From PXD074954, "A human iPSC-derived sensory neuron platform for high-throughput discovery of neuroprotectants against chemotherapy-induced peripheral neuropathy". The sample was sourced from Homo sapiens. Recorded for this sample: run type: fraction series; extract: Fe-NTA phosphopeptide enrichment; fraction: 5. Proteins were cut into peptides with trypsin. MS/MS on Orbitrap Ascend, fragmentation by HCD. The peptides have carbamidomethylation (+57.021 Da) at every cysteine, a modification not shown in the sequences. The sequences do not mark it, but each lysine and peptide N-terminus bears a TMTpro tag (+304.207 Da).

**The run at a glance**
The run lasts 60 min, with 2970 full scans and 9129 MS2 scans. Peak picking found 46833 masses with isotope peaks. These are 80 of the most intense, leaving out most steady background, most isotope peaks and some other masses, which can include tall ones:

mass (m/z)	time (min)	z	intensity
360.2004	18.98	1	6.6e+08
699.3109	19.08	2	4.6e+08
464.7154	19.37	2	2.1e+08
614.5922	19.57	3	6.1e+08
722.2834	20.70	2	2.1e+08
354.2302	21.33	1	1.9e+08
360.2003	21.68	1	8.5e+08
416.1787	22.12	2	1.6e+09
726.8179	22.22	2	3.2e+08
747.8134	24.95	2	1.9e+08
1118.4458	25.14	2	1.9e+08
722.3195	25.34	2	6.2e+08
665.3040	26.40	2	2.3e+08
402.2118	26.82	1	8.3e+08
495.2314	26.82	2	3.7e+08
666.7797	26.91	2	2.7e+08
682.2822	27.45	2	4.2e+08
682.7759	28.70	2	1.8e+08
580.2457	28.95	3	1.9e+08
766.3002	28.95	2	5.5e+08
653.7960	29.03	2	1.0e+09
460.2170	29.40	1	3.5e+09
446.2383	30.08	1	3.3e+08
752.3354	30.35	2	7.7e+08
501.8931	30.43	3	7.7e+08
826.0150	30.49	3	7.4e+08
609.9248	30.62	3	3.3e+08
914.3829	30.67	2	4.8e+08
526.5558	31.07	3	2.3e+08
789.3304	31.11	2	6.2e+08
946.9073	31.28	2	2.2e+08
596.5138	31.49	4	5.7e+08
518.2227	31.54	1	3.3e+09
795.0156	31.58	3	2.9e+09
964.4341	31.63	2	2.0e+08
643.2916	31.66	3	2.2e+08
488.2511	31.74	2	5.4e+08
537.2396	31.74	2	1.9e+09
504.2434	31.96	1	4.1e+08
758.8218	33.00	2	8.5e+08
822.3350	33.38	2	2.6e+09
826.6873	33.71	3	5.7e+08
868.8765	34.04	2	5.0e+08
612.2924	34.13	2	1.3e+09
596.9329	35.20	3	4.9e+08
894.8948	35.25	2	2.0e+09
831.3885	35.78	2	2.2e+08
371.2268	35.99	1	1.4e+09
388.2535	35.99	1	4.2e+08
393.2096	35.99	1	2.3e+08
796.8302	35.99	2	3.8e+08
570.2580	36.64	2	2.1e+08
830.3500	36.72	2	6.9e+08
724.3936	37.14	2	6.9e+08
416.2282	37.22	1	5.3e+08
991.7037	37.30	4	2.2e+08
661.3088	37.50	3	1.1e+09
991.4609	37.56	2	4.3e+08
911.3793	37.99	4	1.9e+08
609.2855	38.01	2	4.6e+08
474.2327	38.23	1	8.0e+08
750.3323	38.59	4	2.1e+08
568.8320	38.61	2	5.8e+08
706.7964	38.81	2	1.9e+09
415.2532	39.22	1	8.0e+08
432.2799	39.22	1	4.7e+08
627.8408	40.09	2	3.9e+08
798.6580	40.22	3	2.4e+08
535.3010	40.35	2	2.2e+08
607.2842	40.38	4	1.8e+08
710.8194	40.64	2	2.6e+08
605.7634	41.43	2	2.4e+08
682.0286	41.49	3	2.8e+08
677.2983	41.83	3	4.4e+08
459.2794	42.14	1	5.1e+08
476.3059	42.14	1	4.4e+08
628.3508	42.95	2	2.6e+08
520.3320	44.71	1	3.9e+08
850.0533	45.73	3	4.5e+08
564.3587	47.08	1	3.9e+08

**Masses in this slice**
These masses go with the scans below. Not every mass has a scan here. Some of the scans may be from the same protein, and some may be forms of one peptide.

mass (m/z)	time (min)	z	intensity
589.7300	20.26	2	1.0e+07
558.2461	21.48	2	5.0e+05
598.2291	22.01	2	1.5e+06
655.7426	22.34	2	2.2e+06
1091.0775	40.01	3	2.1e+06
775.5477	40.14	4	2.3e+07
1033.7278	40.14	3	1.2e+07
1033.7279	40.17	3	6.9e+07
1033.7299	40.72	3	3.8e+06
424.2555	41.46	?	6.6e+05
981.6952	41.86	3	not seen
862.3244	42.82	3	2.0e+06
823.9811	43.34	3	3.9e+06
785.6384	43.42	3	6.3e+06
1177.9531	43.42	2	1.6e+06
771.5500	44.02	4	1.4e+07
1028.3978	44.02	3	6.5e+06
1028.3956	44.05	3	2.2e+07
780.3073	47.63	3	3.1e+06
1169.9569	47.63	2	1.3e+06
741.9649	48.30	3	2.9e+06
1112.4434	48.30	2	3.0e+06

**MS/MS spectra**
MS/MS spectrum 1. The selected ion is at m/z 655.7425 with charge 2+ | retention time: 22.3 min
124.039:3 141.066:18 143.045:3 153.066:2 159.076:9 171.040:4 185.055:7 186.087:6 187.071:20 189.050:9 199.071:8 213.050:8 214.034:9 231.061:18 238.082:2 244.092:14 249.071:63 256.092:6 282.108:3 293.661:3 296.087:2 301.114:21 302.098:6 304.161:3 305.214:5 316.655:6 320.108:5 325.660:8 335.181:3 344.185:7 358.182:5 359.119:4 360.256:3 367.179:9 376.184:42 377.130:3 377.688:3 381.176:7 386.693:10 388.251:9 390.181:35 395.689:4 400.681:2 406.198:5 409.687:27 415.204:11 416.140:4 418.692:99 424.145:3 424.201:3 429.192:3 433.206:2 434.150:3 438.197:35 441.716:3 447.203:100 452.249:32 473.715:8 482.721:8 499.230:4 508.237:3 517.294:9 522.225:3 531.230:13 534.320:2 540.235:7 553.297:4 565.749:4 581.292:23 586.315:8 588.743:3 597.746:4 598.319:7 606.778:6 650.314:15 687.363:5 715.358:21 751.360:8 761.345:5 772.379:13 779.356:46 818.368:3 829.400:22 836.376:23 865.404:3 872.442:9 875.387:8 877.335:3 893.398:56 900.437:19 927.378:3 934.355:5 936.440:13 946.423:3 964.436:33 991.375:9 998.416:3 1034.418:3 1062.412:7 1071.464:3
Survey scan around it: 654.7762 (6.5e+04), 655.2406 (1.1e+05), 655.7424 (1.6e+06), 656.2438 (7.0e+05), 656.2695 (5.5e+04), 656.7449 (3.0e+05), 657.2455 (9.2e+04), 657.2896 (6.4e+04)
Proposed sequence: M(ox)ES(ph)EGGADD (0.99)
Fragment annotation:
249.071 → y2
320.108 → y3
377.130 → y4
434.150 → y5
452.249 → b1
581.292 → b2
877.335 → b4
934.355 → b5
991.375 → b6
1062.412 → b7
231.061 → y2-H2O
302.098 → y3-H2O
359.119 → y4-H2O
416.140 → y5-H2O
517.294 → b2-CH4SO
650.314 → b3-H3PO4
779.356 → b4-H3PO4
836.376 → b5-H3PO4
893.398 → b6-H3PO4
927.378 → b6-CH4SO
964.436 → b7-H3PO4
998.416 → b7-CH4SO
553.297 → a2
1034.418 → a7
186.087 → internal GGA
244.092 → internal EGG
301.114 → internal GGAD
305.214 → tag ion

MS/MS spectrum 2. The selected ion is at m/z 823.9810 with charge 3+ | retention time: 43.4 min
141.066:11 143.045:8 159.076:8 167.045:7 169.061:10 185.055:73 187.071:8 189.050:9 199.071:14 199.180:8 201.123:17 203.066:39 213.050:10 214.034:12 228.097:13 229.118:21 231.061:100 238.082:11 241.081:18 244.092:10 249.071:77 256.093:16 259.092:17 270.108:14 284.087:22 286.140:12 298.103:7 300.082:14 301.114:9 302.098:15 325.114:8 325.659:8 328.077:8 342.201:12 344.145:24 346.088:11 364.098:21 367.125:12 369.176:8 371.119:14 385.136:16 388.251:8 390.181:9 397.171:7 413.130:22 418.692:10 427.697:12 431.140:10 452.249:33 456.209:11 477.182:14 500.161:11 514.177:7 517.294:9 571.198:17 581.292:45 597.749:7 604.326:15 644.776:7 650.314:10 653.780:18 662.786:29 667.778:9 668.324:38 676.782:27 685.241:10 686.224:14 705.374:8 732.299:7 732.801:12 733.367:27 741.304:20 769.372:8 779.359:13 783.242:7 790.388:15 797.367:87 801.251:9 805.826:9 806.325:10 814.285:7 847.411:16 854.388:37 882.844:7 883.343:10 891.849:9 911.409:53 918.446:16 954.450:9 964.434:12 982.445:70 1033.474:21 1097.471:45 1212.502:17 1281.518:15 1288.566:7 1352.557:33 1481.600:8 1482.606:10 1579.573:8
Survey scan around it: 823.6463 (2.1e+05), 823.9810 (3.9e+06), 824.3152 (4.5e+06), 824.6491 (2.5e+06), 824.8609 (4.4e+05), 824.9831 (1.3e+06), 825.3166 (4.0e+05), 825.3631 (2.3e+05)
Against scan 1, the neutral mass is about 1159.45 Da heavier. Recurring here: that scan's b1, b2 and y2.
Proposed sequence: M(ox)ESEGGADDS(ph)AEEGDLLDDD (0.99)
Fragment annotation:
249.071 → y2
364.098 → y3
477.182 → y4
452.249 → b1
581.292 → b2
668.324 → b3
797.367 → b4
854.388 → b5
911.409 → b6
982.445 → b7
1097.471 → b8
1212.502 → b9
1579.573 → b12
231.061 → y2-H2O
346.088 → y3-H2O
517.294 → b2-CH4SO
604.326 → b3-CH4SO
650.314 → b3-H2O
733.367 → b4-CH4SO
779.359 → b4-H2O
790.388 → b5-CH4SO
847.411 → b6-CH4SO
918.446 → b7-CH4SO
964.434 → b7-H2O
1033.474 → b8-CH4SO
1281.518 → b10-H3PO4
1352.557 → b11-H3PO4
1481.600 → b12-H3PO4
769.372 → a4
954.450 → a7
159.076 → internal EG-CO
169.061 → internal EG-H2O
187.071 → internal EG
201.123 → internal DL-CO
229.118 → internal DL
241.081 → internal EE-H2O
244.092 → internal EGG
259.092 → internal EE
286.140 → internal GDL
301.114 → internal GGAD
302.098 → internal ADD
342.201 → internal DLL
344.145 → internal LDD
431.140 → internal EEGD
1482.606 → b12-H3PO4 iso1

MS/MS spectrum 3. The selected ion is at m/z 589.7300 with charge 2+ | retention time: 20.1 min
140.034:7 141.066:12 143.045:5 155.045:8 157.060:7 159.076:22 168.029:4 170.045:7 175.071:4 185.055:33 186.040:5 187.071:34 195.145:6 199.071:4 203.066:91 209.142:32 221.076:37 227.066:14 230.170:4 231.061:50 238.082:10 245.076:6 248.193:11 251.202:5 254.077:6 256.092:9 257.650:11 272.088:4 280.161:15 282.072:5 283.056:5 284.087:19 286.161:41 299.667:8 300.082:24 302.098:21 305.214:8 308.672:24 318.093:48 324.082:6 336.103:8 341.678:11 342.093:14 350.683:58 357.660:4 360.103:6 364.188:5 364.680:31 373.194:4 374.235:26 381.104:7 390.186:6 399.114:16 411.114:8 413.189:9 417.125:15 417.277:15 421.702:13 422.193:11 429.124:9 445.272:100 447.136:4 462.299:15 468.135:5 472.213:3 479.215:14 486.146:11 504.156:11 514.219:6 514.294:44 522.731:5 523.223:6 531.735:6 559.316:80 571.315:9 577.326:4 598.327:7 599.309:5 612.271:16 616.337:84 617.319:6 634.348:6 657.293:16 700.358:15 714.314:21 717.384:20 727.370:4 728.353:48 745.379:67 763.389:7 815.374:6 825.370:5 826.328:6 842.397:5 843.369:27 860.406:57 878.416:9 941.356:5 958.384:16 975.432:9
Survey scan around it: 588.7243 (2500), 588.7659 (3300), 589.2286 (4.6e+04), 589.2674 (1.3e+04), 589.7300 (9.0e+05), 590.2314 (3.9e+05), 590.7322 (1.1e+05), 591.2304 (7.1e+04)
Proposed sequence: S(ph)ANGEDDS (0.99)
Fragment annotation:
221.076 → y2
336.103 → y3
472.213 → b1
657.293 → b3
714.314 → b4
958.384 → b6
203.066 → y2-H2O
318.093 → y3-H2O
447.136 → y4-H2O
504.156 → y5-H2O
445.272 → b2-H3PO4
559.316 → b3-H3PO4
616.337 → b4-H3PO4
745.379 → b5-H3PO4
826.328 → b5-NH3
860.406 → b6-H3PO4
941.356 → b6-NH3
975.432 → b7-H3PO4
284.087 → internal GED-H2O
302.098 → internal GED
342.093 → internal EDD-H2O
360.103 → internal EDD
417.125 → internal GEDD
305.214 → tag ion

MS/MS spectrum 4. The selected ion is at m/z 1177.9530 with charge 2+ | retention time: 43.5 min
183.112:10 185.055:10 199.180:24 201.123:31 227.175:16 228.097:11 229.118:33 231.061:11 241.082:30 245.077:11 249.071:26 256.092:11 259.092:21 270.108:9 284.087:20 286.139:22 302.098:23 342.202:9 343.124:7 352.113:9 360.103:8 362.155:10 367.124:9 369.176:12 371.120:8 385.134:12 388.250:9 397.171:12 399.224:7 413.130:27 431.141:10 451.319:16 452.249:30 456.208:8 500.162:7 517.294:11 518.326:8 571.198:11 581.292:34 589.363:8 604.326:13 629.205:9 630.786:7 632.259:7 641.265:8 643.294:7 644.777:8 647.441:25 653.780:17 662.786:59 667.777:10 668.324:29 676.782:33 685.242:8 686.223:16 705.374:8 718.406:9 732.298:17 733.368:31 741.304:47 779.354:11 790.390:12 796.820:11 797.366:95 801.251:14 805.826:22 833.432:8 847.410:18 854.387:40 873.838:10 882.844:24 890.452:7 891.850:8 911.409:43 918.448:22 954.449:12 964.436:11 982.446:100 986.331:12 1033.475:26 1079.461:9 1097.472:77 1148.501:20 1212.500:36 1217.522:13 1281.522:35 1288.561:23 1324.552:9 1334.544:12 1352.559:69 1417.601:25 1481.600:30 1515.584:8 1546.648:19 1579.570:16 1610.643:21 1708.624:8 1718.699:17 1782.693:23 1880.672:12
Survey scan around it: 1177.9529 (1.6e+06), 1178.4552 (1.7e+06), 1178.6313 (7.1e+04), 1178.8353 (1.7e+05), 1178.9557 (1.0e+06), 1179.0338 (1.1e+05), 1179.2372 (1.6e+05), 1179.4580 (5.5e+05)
Against scan 2, the neutral mass is about 115.03 Da lighter. Shared peaks include that scan's b4, b5, b6, b7, b8, b9, b12 and y2. Moved by the same mass: scan 2's y4 to 362.155 (y3 here).
Proposed sequence: M(ox)ESEGGADDS(ph)AEEGDLLDD (0.99)
Fragment annotation:
249.071 → y2
362.155 → y3
452.249 → b1
581.292 → b2
668.324 → b3
797.366 → b4
854.387 → b5
911.409 → b6
982.446 → b7
1097.472 → b8
1212.500 → b9
1579.570 → b12
1708.624 → b13
1880.672 → b15
231.061 → y2-H2O
517.294 → b2-CH4SO
604.326 → b3-CH4SO
733.368 → b4-CH4SO
779.354 → b4-H2O
790.390 → b5-CH4SO
847.410 → b6-CH4SO
918.448 → b7-CH4SO
964.436 → b7-H2O
1033.475 → b8-CH4SO
1079.461 → b8-H2O
1148.501 → b9-CH4SO
1281.522 → b10-H3PO4
1352.559 → b11-H3PO4
1481.600 → b12-H3PO4
1515.584 → b12-CH4SO
1610.643 → b13-H3PO4
1782.693 → b15-H3PO4
954.449 → a7
286.139 → internal GDL
302.098 → internal ADD
342.202 → internal DLL
399.224 → internal GDLL
431.141 → internal EEGD

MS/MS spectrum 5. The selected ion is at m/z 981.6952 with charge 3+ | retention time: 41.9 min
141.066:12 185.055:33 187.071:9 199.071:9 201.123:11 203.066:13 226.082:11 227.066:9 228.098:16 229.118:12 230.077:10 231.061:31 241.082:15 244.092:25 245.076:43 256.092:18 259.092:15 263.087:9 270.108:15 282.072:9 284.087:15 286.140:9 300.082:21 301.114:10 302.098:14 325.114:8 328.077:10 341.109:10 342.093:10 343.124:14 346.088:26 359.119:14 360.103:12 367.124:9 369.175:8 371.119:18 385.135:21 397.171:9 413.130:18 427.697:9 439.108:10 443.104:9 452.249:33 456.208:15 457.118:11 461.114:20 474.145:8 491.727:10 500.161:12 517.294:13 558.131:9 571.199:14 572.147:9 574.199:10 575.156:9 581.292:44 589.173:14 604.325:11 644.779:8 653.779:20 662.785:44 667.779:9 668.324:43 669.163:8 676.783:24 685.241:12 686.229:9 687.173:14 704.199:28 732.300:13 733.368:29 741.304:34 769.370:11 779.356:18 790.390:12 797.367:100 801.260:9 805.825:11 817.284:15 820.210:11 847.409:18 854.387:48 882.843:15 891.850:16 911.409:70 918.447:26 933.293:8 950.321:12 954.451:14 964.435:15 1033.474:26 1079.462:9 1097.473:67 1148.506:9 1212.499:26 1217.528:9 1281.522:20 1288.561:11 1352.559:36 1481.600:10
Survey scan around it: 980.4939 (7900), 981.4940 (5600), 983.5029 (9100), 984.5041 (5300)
Against scan 2, this peptide measures about 473.14 Da heavier. Recurring here: scan 2's b1, b2, b3, b4, b5, b6, b8 and b9. Shifted by that mass: that scan's y4 to 950.321 (y8 here).
Proposed sequence: M(ox)ESEGGADDS(ph)AEEGDLLDDDDNED (0.99)
Fragment annotation:
263.087 → y2
950.321 → y8
452.249 → b1
581.292 → b2
668.324 → b3
797.367 → b4
854.387 → b5
911.409 → b6
1097.473 → b8
1212.499 → b9
245.076 → y2-H2O
359.119 → y3-H2O
360.103 → y3-NH3
474.145 → y4-H2O
589.173 → y5-H2O
704.199 → y6-H2O
820.210 → y7-NH3
933.293 → y8-NH3
517.294 → b2-CH4SO
604.325 → b3-CH4SO
733.368 → b4-CH4SO
779.356 → b4-H2O
790.390 → b5-CH4SO
847.409 → b6-CH4SO
918.447 → b7-CH4SO
964.435 → b7-H2O
1033.474 → b8-CH4SO
1079.462 → b8-H2O
1148.506 → b9-CH4SO
1281.522 → b10-H3PO4
1352.559 → b11-H3PO4
1481.600 → b12-H3PO4
769.370 → a4
226.082 → internal EGG-H2O
244.092 → internal EGG
286.140 → internal GDL
301.114 → internal GGAD
302.098 → internal ADD
346.088 → internal DDD
461.114 → internal DDDD

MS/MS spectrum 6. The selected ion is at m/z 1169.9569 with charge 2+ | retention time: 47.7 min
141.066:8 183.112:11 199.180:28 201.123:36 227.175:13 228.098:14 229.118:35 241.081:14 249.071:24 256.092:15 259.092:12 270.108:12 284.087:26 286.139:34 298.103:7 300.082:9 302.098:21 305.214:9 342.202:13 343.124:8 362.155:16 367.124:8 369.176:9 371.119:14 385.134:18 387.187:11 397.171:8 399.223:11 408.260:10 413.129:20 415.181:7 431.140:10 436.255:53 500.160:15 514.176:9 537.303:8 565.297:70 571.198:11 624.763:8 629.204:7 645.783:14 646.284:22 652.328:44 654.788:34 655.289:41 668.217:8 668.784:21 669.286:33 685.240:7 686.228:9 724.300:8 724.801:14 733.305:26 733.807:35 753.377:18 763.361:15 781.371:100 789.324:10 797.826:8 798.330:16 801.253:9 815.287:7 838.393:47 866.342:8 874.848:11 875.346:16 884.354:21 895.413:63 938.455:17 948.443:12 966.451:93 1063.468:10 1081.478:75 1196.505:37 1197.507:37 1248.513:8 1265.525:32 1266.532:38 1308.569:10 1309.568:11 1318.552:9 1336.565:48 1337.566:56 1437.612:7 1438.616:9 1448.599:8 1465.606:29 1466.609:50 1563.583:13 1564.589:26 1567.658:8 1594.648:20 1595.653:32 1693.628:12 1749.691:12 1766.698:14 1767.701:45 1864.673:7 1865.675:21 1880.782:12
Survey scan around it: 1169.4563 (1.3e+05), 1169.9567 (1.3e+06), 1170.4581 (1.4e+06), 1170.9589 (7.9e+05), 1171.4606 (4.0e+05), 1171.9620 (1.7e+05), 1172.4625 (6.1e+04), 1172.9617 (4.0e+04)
Relative to scan 4, this peptide measures about 15.99 Da lighter. Shared peaks include that scan's y2 and y3. Moved by the same mass: scan 4's b1 to 436.255, b2 to 565.297, b3 to 652.328, b4 to 781.371, b5 to 838.393.
Proposed sequence: MESEGGADDS(ph)AEEGDLLDD (0.99)
Fragment annotation:
249.071 → y2
362.155 → y3
436.255 → b1
565.297 → b2
652.328 → b3
781.371 → b4
838.393 → b5
895.413 → b6
966.451 → b7
1081.478 → b8
1196.505 → b9
1563.583 → b12
1864.673 → b15
763.361 → b4-H2O
948.443 → b7-H2O
1063.468 → b8-H2O
1265.525 → b10-H3PO4
1336.565 → b11-H3PO4
1465.606 → b12-H3PO4
1594.648 → b13-H3PO4
1766.698 → b15-H3PO4
408.260 → a1
537.303 → a2
753.377 → a4
938.455 → a7
286.139 → internal GDL
302.098 → internal ADD
342.202 → internal DLL
399.223 → internal GDLL
415.181 → internal EGDL
431.140 → internal EEGD
305.214 → tag ion
1197.507 → b9 iso1
1266.532 → b10-H3PO4 iso1
1337.566 → b11-H3PO4 iso1
1466.609 → b12-H3PO4 iso1
1595.653 → b13-H3PO4 iso1

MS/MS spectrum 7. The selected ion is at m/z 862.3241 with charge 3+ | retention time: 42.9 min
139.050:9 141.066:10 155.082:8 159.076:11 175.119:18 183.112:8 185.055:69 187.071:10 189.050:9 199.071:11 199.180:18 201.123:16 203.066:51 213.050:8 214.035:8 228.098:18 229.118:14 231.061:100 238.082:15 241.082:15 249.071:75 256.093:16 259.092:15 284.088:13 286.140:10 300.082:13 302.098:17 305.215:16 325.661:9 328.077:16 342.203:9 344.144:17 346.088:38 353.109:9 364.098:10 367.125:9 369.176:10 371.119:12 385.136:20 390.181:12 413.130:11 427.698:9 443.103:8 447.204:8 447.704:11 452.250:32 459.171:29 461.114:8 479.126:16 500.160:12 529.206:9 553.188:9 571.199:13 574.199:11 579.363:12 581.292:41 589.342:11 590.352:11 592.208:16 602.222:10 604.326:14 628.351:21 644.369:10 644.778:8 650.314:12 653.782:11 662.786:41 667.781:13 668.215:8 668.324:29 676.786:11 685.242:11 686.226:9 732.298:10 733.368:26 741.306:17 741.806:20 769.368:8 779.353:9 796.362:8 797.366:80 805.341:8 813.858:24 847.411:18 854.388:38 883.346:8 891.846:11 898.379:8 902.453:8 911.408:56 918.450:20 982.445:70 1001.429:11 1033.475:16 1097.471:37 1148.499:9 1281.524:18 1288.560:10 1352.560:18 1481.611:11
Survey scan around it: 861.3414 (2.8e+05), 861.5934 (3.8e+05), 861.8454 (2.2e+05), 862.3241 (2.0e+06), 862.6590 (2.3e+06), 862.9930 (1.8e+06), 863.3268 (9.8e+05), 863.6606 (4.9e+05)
Relative to scan 2, this peptide measures about 115.03 Da heavier. The peaks in common include that scan's b3, b4, b5, b6, b7, b8, y2 and y3. Moved by the same mass: that scan's y4 to 592.208 (y5 here).
Proposed sequence: M(ox)ESEGGADDS(ph)AEEGDLLDDDD (0.99)
Fragment annotation:
249.071 → y2
364.098 → y3
479.126 → y4
592.208 → y5
452.250 → b1
581.292 → b2
668.324 → b3
797.366 → b4
854.388 → b5
911.408 → b6
982.445 → b7
1097.471 → b8
231.061 → y2-H2O
346.088 → y3-H2O
461.114 → y4-H2O
574.199 → y5-H2O
604.326 → b3-CH4SO
650.314 → b3-H2O
733.368 → b4-CH4SO
779.353 → b4-H2O
847.411 → b6-CH4SO
918.450 → b7-CH4SO
1033.475 → b8-CH4SO
1148.499 → b9-CH4SO
1281.524 → b10-H3PO4
1352.560 → b11-H3PO4
1481.611 → b12-H3PO4
769.368 → a4
286.140 → internal GDL
302.098 → internal ADD
342.203 → internal DLL
344.144 → internal LDD
459.171 → internal LDDD
305.215 → tag ion

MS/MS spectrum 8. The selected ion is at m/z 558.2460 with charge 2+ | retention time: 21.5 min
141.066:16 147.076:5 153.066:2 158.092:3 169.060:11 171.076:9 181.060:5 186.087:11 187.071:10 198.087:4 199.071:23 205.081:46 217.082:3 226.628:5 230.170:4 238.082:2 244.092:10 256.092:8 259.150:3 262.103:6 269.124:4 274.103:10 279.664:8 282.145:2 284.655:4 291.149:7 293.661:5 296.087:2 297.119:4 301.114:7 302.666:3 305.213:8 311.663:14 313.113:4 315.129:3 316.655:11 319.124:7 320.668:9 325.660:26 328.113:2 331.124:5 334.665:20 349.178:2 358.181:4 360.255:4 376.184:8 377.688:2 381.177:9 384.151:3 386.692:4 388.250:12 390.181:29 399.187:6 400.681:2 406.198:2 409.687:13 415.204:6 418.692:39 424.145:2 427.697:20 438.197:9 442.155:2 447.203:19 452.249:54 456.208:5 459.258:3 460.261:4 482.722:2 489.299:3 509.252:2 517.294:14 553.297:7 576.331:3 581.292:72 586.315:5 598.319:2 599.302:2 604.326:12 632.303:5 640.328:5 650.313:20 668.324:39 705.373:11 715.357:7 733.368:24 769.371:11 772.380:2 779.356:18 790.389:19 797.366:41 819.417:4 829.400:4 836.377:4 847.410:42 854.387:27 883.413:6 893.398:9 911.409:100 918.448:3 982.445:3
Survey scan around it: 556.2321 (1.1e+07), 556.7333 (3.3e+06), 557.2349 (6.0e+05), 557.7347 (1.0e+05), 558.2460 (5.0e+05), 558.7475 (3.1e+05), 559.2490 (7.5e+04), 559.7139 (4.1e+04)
Against scan 4, the neutral mass is about 1239.41 Da lighter. The peaks in common include that scan's b1, b2, b3, b4, b5, b6 and b7.
Proposed sequence: M(ox)ESEGGAD (0.99)
Fragment annotation:
205.081 → y2
262.103 → y3
319.124 → y4
452.249 → b1
581.292 → b2
668.324 → b3
797.366 → b4
854.387 → b5
911.409 → b6
982.445 → b7
187.071 → y2-H2O
244.092 → y3-H2O
301.114 → y4-H2O
517.294 → b2-CH4SO
604.326 → b3-CH4SO
650.313 → b3-H2O
733.368 → b4-CH4SO
779.356 → b4-H2O
790.389 → b5-CH4SO
836.377 → b5-H2O
847.410 → b6-CH4SO
893.398 → b6-H2O
918.448 → b7-CH4SO
553.297 → a2
640.328 → a3
769.371 → a4
883.413 → a6
186.087 → internal GGA
199.071 → internal ES-H2O
217.082 → internal ES
256.092 → internal SEG-H2O
274.103 → internal SEG
315.129 → internal EGGA
331.124 → internal SEGG
305.213 → tag ion

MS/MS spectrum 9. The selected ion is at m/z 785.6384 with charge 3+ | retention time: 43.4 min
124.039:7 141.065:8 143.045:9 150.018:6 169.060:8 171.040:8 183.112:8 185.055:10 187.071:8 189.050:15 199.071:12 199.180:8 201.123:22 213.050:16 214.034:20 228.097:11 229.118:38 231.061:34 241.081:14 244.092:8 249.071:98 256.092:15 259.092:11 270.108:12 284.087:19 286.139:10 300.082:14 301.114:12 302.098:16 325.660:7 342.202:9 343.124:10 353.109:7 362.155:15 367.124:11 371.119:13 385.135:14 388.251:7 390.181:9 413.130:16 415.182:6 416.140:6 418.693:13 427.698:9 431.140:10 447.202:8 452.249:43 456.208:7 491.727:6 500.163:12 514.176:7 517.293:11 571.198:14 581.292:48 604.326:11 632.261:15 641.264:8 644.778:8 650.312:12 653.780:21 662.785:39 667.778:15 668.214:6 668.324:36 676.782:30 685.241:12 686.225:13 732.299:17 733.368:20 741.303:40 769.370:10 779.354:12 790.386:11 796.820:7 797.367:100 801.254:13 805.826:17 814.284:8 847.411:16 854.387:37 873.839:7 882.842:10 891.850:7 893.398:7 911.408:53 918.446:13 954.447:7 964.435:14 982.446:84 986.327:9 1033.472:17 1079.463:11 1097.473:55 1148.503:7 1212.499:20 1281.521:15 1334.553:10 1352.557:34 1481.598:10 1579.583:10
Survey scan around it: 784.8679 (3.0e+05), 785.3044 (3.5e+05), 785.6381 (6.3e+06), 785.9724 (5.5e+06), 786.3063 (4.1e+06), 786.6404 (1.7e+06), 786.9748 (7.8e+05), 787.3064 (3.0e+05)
The same neutral mass as scan 4, at another charge and at about the same time. The peaks in common include scan 4's b5, b6, b7, b8, b9, b12, y2 and y3.
Proposed sequence: M(ox)ESEGGADDS(ph)AEEGDLLDD (0.99)
Fragment annotation:
249.071 → y2
362.155 → y3
452.249 → b1
581.292 → b2
668.324 → b3
797.367 → b4
854.387 → b5
911.408 → b6
982.446 → b7
1097.473 → b8
1212.499 → b9
1579.583 → b12
231.061 → y2-H2O
517.293 → b2-CH4SO
604.326 → b3-CH4SO
650.312 → b3-H2O
733.368 → b4-CH4SO
779.354 → b4-H2O
790.386 → b5-CH4SO
847.411 → b6-CH4SO
893.398 → b6-H2O
918.446 → b7-CH4SO
964.435 → b7-H2O
1033.472 → b8-CH4SO
1079.463 → b8-H2O
1148.503 → b9-CH4SO
1281.521 → b10-H3PO4
1352.557 → b11-H3PO4
1481.598 → b12-H3PO4
769.370 → a4
954.447 → a7
169.060 → internal EG-H2O
187.071 → internal EG
201.123 → internal DL-CO
229.118 → internal DL
241.081 → internal EE-H2O
244.092 → internal EGG
259.092 → internal EE
286.139 → internal GDL
301.114 → internal GGAD
302.098 → internal ADD
342.202 → internal DLL
415.182 → internal EGDL
431.140 → internal EEGD

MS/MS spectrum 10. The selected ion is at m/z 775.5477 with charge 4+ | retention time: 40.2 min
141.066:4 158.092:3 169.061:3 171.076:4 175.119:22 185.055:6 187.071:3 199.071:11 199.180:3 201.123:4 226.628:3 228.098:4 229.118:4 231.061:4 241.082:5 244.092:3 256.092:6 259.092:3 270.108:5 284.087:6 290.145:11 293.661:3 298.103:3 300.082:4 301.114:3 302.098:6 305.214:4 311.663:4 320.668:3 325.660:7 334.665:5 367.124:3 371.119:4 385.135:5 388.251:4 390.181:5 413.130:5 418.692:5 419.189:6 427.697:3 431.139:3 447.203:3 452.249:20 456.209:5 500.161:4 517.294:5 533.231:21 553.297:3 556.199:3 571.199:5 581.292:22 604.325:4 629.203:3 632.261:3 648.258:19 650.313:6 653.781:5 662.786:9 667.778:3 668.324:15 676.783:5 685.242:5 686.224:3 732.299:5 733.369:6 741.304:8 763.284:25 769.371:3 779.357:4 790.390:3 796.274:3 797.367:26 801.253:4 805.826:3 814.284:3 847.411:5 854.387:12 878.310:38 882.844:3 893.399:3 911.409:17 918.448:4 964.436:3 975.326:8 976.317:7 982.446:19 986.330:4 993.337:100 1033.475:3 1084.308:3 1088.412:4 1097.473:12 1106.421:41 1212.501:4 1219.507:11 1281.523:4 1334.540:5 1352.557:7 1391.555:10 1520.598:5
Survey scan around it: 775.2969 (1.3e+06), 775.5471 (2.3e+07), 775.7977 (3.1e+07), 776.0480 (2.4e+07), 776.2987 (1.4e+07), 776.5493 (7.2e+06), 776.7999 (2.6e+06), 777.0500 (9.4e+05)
Against scan 5, the neutral mass is about 156.10 Da heavier. Shared peaks include that scan's b1, b2, b3, b4, b5, b6, b8 and b9. Moved by the same mass: scan 5's y2 to 419.189 (y3 here), y8 to 1106.421 (y9 here).
Proposed sequence: M(ox)ESEGGADDS(ph)AEEGDLLDDDDNEDR (0.99)
Fragment annotation:
175.119 → y1
290.145 → y2
419.189 → y3
533.231 → y4
648.258 → y5
763.284 → y6
878.310 → y7
993.337 → y8
1106.421 → y9
1219.507 → y10
1334.540 → y11
1391.555 → y12
1520.598 → y13
452.249 → b1
581.292 → b2
668.324 → b3
797.367 → b4
854.387 → b5
911.409 → b6
982.446 → b7
1097.473 → b8
1212.501 → b9
158.092 → y1-NH3
975.326 → y8-H2O
976.317 → y8-NH3
1088.412 → y9-H2O
517.294 → b2-CH4SO
604.325 → b3-CH4SO
650.313 → b3-H2O
733.369 → b4-CH4SO
779.357 → b4-H2O
790.390 → b5-CH4SO
847.411 → b6-CH4SO
893.399 → b6-H2O
918.448 → b7-CH4SO
964.436 → b7-H2O
1033.475 → b8-CH4SO
1281.523 → b10-H3PO4
1352.557 → b11-H3PO4
553.297 → a2
769.371 → a4
169.061 → internal EG-H2O
187.071 → internal EG
201.123 → internal DL-CO
229.118 → internal DL
231.061 → internal DD
241.082 → internal EE-H2O
244.092 → internal NE
259.092 → internal EE
301.114 → internal GGAD
302.098 → internal ADD
431.139 → internal EEGD
305.214 → tag ion

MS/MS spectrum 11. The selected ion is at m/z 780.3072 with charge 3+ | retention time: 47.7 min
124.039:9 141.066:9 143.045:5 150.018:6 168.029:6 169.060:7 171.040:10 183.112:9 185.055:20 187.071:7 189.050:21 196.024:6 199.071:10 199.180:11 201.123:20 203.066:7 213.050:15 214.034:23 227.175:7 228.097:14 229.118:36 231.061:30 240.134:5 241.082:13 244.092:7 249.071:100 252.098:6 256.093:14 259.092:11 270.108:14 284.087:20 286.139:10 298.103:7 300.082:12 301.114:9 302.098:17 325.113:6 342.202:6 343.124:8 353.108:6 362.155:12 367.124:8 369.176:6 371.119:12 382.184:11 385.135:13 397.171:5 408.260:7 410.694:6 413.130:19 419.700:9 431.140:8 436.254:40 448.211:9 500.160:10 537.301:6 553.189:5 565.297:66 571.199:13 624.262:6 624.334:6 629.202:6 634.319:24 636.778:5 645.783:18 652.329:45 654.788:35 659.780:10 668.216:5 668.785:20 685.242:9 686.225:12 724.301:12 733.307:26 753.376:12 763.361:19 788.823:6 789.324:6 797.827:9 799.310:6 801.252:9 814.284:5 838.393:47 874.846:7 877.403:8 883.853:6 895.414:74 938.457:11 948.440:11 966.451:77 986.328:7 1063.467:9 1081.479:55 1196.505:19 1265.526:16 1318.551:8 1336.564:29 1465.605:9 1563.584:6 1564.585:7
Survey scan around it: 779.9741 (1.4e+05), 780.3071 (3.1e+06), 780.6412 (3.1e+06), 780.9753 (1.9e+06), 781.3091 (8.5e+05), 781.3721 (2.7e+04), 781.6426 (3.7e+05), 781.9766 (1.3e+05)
The same neutral mass as scan 6, in a different charge state and at about the same time. Shared peaks include that scan's b5, b6, b7, b8, b9, b12, y2 and y3.
Proposed sequence: MESEGGADDS(ph)AEEGDLLDD (0.99)
Fragment annotation:
249.071 → y2
362.155 → y3
436.254 → b1
565.297 → b2
652.329 → b3
838.393 → b5
895.414 → b6
966.451 → b7
1081.479 → b8
1196.505 → b9
1563.584 → b12
231.061 → y2-H2O
634.319 → b3-H2O
763.361 → b4-H2O
877.403 → b6-H2O
948.440 → b7-H2O
1063.467 → b8-H2O
1265.526 → b10-H3PO4
1336.564 → b11-H3PO4
1465.605 → b12-H3PO4
408.260 → a1
537.301 → a2
624.334 → a3
938.457 → a7
169.060 → internal EG-H2O
187.071 → internal EG
199.180 → internal LL-CO
201.123 → internal DL-CO
227.175 → internal LL
229.118 → internal DL
241.082 → internal EE-H2O
244.092 → internal EGG
259.092 → internal EE
286.139 → internal GDL
301.114 → internal GGAD
302.098 → internal ADD
342.202 → internal DLL
431.140 → internal EEGD
1564.585 → b12 iso1

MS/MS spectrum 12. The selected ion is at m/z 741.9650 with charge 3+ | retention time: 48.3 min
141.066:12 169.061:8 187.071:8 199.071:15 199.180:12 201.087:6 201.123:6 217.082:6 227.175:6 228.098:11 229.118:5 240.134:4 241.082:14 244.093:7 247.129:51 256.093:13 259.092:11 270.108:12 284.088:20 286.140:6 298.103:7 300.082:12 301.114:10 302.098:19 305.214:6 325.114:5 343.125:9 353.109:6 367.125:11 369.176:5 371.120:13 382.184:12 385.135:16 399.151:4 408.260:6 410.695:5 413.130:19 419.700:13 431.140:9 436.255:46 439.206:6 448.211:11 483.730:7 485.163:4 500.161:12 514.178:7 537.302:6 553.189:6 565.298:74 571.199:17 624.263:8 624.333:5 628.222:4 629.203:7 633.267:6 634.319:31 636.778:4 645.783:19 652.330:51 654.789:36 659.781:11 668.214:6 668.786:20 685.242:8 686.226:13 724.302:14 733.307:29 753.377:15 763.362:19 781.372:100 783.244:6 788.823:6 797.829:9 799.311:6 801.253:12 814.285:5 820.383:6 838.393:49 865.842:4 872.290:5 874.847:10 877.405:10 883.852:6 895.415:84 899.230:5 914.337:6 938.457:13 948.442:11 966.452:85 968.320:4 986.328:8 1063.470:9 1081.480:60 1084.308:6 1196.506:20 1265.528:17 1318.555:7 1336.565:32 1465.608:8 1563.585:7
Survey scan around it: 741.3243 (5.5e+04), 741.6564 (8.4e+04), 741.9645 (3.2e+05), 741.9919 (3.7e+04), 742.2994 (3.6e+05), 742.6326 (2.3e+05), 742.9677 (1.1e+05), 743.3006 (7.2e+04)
Relative to scan 6, the neutral mass is about 115.03 Da lighter. Recurring here: scan 6's b3, b4, b5, b6, b7, b8, b9 and b12. Shifted by that mass: scan 6's y3 to 247.129 (y2 here).
Proposed sequence: MESEGGADDS(ph)AEEGDLLD (0.99)
Fragment annotation:
247.129 → y2
436.255 → b1
565.298 → b2
652.330 → b3
781.372 → b4
838.393 → b5
895.415 → b6
966.452 → b7
1081.480 → b8
1196.506 → b9
1563.585 → b12
229.118 → y2-H2O
634.319 → b3-H2O
763.362 → b4-H2O
820.383 → b5-H2O
877.405 → b6-H2O
948.442 → b7-H2O
1063.470 → b8-H2O
1265.528 → b10-H3PO4
1336.565 → b11-H3PO4
1465.608 → b12-H3PO4
408.260 → a1
537.302 → a2
624.333 → a3
753.377 → a4
938.457 → a7
169.061 → internal EG-H2O
187.071 → internal EG
199.071 → internal ES-H2O
199.180 → internal LL-CO
201.087 → internal AE
217.082 → internal ES
227.175 → internal LL
241.082 → internal EE-H2O
244.093 → internal EGG
259.092 → internal EE
286.140 → internal GDL
301.114 → internal GGAD
302.098 → internal ADD
431.140 → internal EEGD
305.214 → tag ion

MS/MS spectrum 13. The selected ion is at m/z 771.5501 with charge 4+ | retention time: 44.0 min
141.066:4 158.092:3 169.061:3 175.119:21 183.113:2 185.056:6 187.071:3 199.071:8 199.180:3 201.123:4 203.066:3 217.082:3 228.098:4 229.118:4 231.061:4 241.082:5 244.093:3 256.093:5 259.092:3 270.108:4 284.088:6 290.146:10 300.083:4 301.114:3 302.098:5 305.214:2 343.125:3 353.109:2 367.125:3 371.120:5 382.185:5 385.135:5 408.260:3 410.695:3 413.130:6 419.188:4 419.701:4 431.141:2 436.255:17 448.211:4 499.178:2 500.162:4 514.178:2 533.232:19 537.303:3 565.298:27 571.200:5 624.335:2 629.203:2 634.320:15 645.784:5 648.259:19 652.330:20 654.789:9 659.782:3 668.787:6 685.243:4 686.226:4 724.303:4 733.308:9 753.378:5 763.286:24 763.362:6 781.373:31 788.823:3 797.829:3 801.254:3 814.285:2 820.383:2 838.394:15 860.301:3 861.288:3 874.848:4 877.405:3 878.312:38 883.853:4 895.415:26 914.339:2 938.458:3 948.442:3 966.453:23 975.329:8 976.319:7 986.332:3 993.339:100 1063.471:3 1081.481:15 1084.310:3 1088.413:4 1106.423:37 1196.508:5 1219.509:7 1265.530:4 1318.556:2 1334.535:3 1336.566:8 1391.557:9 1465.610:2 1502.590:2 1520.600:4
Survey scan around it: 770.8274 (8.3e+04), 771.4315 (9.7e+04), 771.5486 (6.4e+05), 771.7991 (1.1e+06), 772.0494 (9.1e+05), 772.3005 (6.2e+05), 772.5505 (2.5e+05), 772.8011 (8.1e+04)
Compared with scan 10, this peptide measures about 15.99 Da lighter. Recurring here: that scan's y6, y7, y8, y9, y10, y11, y12 and y13. Moved by the same mass: that scan's b1 to 436.255, b2 to 565.298, b3 to 652.330, b4 to 781.373, b5 to 838.394.
Proposed sequence: MESEGGADDS(ph)AEEGDLLDDDDNEDR (0.99)
Fragment annotation:
175.119 → y1
290.146 → y2
419.188 → y3
533.232 → y4
648.259 → y5
763.286 → y6
878.312 → y7
993.339 → y8
1106.423 → y9
1219.509 → y10
1334.535 → y11
1391.557 → y12
1520.600 → y13
436.255 → b1
565.298 → b2
652.330 → b3
781.373 → b4
838.394 → b5
895.415 → b6
966.453 → b7
1081.481 → b8
1196.508 → b9
158.092 → y1-NH3
860.301 → y7-H2O
861.288 → y7-NH3
975.329 → y8-H2O
976.319 → y8-NH3
1088.413 → y9-H2O
1502.590 → y13-H2O
634.320 → b3-H2O
763.362 → b4-H2O
820.383 → b5-H2O
877.405 → b6-H2O
948.442 → b7-H2O
1063.471 → b8-H2O
1265.530 → b10-H3PO4
1336.566 → b11-H3PO4
1465.610 → b12-H3PO4
408.260 → a1
537.303 → a2
624.335 → a3
753.378 → a4
938.458 → a7
169.061 → internal EG-H2O
187.071 → internal EG
199.071 → internal ES-H2O
201.123 → internal DL-CO
203.066 → internal DD-CO
217.082 → internal ES
229.118 → internal DL
231.061 → internal DD
241.082 → internal EE-H2O
244.093 → internal NE
259.092 → internal EE
301.114 → internal GGAD
302.098 → internal ADD
431.141 → internal EEGD
305.214 → tag ion

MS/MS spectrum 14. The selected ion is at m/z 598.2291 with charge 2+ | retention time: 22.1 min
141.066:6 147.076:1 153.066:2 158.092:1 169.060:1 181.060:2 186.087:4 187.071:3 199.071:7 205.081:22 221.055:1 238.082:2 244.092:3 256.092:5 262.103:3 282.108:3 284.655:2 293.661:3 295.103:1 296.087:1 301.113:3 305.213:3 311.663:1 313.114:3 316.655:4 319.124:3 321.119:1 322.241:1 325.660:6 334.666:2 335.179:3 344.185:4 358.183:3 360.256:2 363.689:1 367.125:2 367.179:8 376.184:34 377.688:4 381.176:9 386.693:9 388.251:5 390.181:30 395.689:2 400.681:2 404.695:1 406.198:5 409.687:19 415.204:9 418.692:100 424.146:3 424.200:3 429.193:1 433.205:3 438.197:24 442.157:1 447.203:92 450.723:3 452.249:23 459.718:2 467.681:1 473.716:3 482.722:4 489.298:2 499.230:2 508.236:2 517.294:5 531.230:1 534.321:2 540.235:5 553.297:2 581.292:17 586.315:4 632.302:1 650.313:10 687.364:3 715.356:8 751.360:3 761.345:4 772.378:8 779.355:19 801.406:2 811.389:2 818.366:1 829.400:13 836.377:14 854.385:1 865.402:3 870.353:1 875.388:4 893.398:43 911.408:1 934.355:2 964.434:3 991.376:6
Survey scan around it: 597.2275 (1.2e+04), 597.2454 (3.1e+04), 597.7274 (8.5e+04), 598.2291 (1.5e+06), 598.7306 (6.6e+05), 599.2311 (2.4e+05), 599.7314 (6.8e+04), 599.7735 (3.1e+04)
Compared with scan 8, the neutral mass is about 79.97 Da heavier. Recurring here: that scan's b1, b2, y2, y3 and y4. Shifted by that mass: that scan's b5 to 934.355, b6 to 991.376.
Proposed sequence: M(ox)ES(ph)EGGAD (0.99)
Fragment annotation:
205.081 → y2
262.103 → y3
319.124 → y4
452.249 → b1
581.292 → b2
934.355 → b5
991.376 → b6
187.071 → y2-H2O
244.092 → y3-H2O
301.113 → y4-H2O
517.294 → b2-CH4SO
650.313 → b3-H3PO4
779.355 → b4-H3PO4
836.377 → b5-H3PO4
870.353 → b5-CH4SO
893.398 → b6-H3PO4
964.434 → b7-H3PO4
553.297 → a2
186.087 → internal GGA
305.213 → tag ion

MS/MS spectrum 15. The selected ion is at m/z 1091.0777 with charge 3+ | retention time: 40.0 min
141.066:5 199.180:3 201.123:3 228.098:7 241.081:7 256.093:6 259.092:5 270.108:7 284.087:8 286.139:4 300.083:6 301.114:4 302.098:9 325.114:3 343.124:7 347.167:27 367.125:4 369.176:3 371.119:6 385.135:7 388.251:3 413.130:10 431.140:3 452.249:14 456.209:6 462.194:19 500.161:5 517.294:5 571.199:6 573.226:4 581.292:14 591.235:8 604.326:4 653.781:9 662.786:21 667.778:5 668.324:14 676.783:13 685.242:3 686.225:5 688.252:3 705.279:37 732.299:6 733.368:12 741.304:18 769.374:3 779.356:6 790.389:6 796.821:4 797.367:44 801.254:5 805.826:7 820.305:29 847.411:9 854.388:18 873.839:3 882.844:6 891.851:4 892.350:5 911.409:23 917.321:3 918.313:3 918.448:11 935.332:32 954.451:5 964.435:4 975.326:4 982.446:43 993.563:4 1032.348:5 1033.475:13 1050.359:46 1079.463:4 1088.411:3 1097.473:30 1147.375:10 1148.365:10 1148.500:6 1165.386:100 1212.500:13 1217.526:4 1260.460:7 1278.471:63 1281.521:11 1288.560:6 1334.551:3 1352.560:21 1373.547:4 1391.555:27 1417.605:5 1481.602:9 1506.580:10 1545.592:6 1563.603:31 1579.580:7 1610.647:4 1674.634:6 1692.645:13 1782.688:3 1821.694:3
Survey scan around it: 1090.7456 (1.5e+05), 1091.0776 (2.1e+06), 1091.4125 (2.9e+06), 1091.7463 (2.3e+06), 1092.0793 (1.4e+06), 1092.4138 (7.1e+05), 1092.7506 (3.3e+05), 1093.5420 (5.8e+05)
Relative to scan 10, the neutral mass is about 172.05 Da heavier. Recurring here: scan 10's b2, b3, b4, b5, b6, b7, b8 and b9. Shifted by that mass: that scan's y1 to 347.167 (y3 here), y2 to 462.194 (y4 here), y3 to 591.235 (y5 here), y4 to 705.279 (y6 here), y5 to 820.305 (y7 here).
Proposed sequence: M(ox)ESEGGADDS(ph)AEEGDLLDDDDNEDRGD (0.99)
Fragment annotation:
347.167 → y3
462.194 → y4
591.235 → y5
705.279 → y6
820.305 → y7
935.332 → y8
1050.359 → y9
1165.386 → y10
1278.471 → y11
1391.555 → y12
1506.580 → y13
1563.603 → y14
1692.645 → y15
1821.694 → y16
452.249 → b1
581.292 → b2
668.324 → b3
797.367 → b4
854.388 → b5
911.409 → b6
982.446 → b7
1097.473 → b8
1212.500 → b9
1579.580 → b12
573.226 → y5-H2O
688.252 → y6-NH3
917.321 → y8-H2O
918.313 → y8-NH3
1032.348 → y9-H2O
1147.375 → y10-H2O
1148.365 → y10-NH3
1260.460 → y11-H2O
1373.547 → y12-H2O
1545.592 → y14-H2O
1674.634 → y15-H2O
517.294 → b2-CH4SO
604.326 → b3-CH4SO
733.368 → b4-CH4SO
779.356 → b4-H2O
790.389 → b5-CH4SO
847.411 → b6-CH4SO
918.448 → b7-CH4SO
964.435 → b7-H2O
1033.475 → b8-CH4SO
1079.463 → b8-H2O
1148.500 → b9-CH4SO
1281.521 → b10-H3PO4
1352.560 → b11-H3PO4
1481.602 → b12-H3PO4
1610.647 → b13-H3PO4
1782.688 → b15-H3PO4
769.374 → a4
954.451 → a7
241.081 → internal EE-H2O
259.092 → internal EE
286.139 → internal GDL
301.114 → internal GGAD
302.098 → internal ADD
431.140 → internal EEGD

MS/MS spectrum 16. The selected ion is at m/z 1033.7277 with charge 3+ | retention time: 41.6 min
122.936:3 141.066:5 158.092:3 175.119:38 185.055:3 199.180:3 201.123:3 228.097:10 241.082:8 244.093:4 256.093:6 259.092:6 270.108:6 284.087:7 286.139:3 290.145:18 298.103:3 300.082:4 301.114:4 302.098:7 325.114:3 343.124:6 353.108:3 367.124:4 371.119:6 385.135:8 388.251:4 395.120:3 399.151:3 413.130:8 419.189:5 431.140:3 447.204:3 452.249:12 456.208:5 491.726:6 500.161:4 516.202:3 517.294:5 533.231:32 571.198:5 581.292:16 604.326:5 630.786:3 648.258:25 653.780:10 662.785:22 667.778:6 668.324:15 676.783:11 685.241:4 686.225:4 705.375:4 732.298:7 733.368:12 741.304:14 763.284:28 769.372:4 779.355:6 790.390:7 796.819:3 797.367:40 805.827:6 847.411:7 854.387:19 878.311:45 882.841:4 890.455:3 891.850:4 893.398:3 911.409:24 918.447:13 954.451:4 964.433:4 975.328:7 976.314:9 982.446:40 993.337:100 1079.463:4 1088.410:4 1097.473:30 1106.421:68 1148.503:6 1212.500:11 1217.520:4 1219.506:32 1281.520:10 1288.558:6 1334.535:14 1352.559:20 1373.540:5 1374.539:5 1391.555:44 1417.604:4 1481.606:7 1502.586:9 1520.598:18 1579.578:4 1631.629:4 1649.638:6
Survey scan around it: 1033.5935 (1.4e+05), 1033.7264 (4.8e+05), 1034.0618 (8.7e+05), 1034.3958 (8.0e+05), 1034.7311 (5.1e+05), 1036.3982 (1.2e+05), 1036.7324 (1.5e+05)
Same neutral mass as scan 10, at another charge. The peaks in common include that scan's y6, y7, y8, y9, y10, y11, y12 and y13.
Proposed sequence: M(ox)ESEGGADDS(ph)AEEGDLLDDDDNEDR (0.99)
Fragment annotation:
175.119 → y1
290.145 → y2
419.189 → y3
533.231 → y4
648.258 → y5
763.284 → y6
878.311 → y7
993.337 → y8
1106.421 → y9
1219.506 → y10
1334.535 → y11
1391.555 → y12
1520.598 → y13
1649.638 → y14
452.249 → b1
581.292 → b2
668.324 → b3
797.367 → b4
854.387 → b5
911.409 → b6
982.446 → b7
1097.473 → b8
1212.500 → b9
1579.578 → b12
158.092 → y1-NH3
516.202 → y4-NH3
975.328 → y8-H2O
976.314 → y8-NH3
1088.410 → y9-H2O
1373.540 → y12-H2O
1374.539 → y12-NH3
1502.586 → y13-H2O
1631.629 → y14-H2O
517.294 → b2-CH4SO
604.326 → b3-CH4SO
733.368 → b4-CH4SO
779.355 → b4-H2O
790.390 → b5-CH4SO
847.411 → b6-CH4SO
893.398 → b6-H2O
918.447 → b7-CH4SO
964.433 → b7-H2O
1079.463 → b8-H2O
1148.503 → b9-CH4SO
1281.520 → b10-H3PO4
1352.559 → b11-H3PO4
1481.606 → b12-H3PO4
769.372 → a4
954.451 → a7
241.082 → internal EE-H2O
244.093 → internal NE
259.092 → internal EE
286.139 → internal GDL
301.114 → internal GGAD
302.098 → internal ADD
431.140 → internal EEGD

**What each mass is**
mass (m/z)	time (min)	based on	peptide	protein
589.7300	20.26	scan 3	S(ph)ANGEDDS	HNRNPC
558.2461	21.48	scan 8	M(ox)ESEGGAD	HNRNPC (or a close relative)
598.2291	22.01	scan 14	M(ox)ES(ph)EGGAD	HNRNPC (or a close relative)
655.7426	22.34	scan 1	M(ox)ES(ph)EGGADD	HNRNPC (or a close relative)
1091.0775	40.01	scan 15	M(ox)ESEGGADDS(ph)AEEGDLLDDDDNEDRGD	HNRNPC
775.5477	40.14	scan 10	M(ox)ESEGGADDS(ph)AEEGDLLDDDDNEDR	HNRNPC
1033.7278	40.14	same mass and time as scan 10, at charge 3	M(ox)ESEGGADDS(ph)AEEGDLLDDDDNEDR	HNRNPC
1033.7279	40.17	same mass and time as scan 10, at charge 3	M(ox)ESEGGADDS(ph)AEEGDLLDDDDNEDR	HNRNPC
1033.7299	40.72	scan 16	M(ox)ESEGGADDS(ph)AEEGDLLDDDDNEDR	HNRNPC
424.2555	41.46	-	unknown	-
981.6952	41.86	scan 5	M(ox)ESEGGADDS(ph)AEEGDLLDDDDNED	HNRNPC
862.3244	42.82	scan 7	M(ox)ESEGGADDS(ph)AEEGDLLDDDD	HNRNPC
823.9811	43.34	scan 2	M(ox)ESEGGADDS(ph)AEEGDLLDDD	HNRNPC
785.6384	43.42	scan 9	M(ox)ESEGGADDS(ph)AEEGDLLDD	HNRNPC
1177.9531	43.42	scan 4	M(ox)ESEGGADDS(ph)AEEGDLLDD	HNRNPC
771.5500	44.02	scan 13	MESEGGADDS(ph)AEEGDLLDDDDNEDR	HNRNPC
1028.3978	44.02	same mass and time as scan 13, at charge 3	MESEGGADDS(ph)AEEGDLLDDDDNEDR	HNRNPC
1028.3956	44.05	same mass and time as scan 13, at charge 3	MESEGGADDS(ph)AEEGDLLDDDDNEDR	HNRNPC
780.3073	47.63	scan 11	MESEGGADDS(ph)AEEGDLLDD	HNRNPC
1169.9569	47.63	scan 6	MESEGGADDS(ph)AEEGDLLDD	HNRNPC
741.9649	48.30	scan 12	MESEGGADDS(ph)AEEGDLLD	HNRNPC
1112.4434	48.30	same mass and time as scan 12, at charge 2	MESEGGADDS(ph)AEEGDLLD	HNRNPC

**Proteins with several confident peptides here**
- Scans 1, 2, 3, 4, 5, 6, 7, 8, 9, 10, 11, 12, 13, 14, 15 and 16: 10 peptides of Heterogeneous nuclear ribonucleoproteins C1/C2 (HNRNPC, P07910). These scans cover residues 251-277 and 299-306 of its 306 residues. 2 of the peptides could also come from a close relative.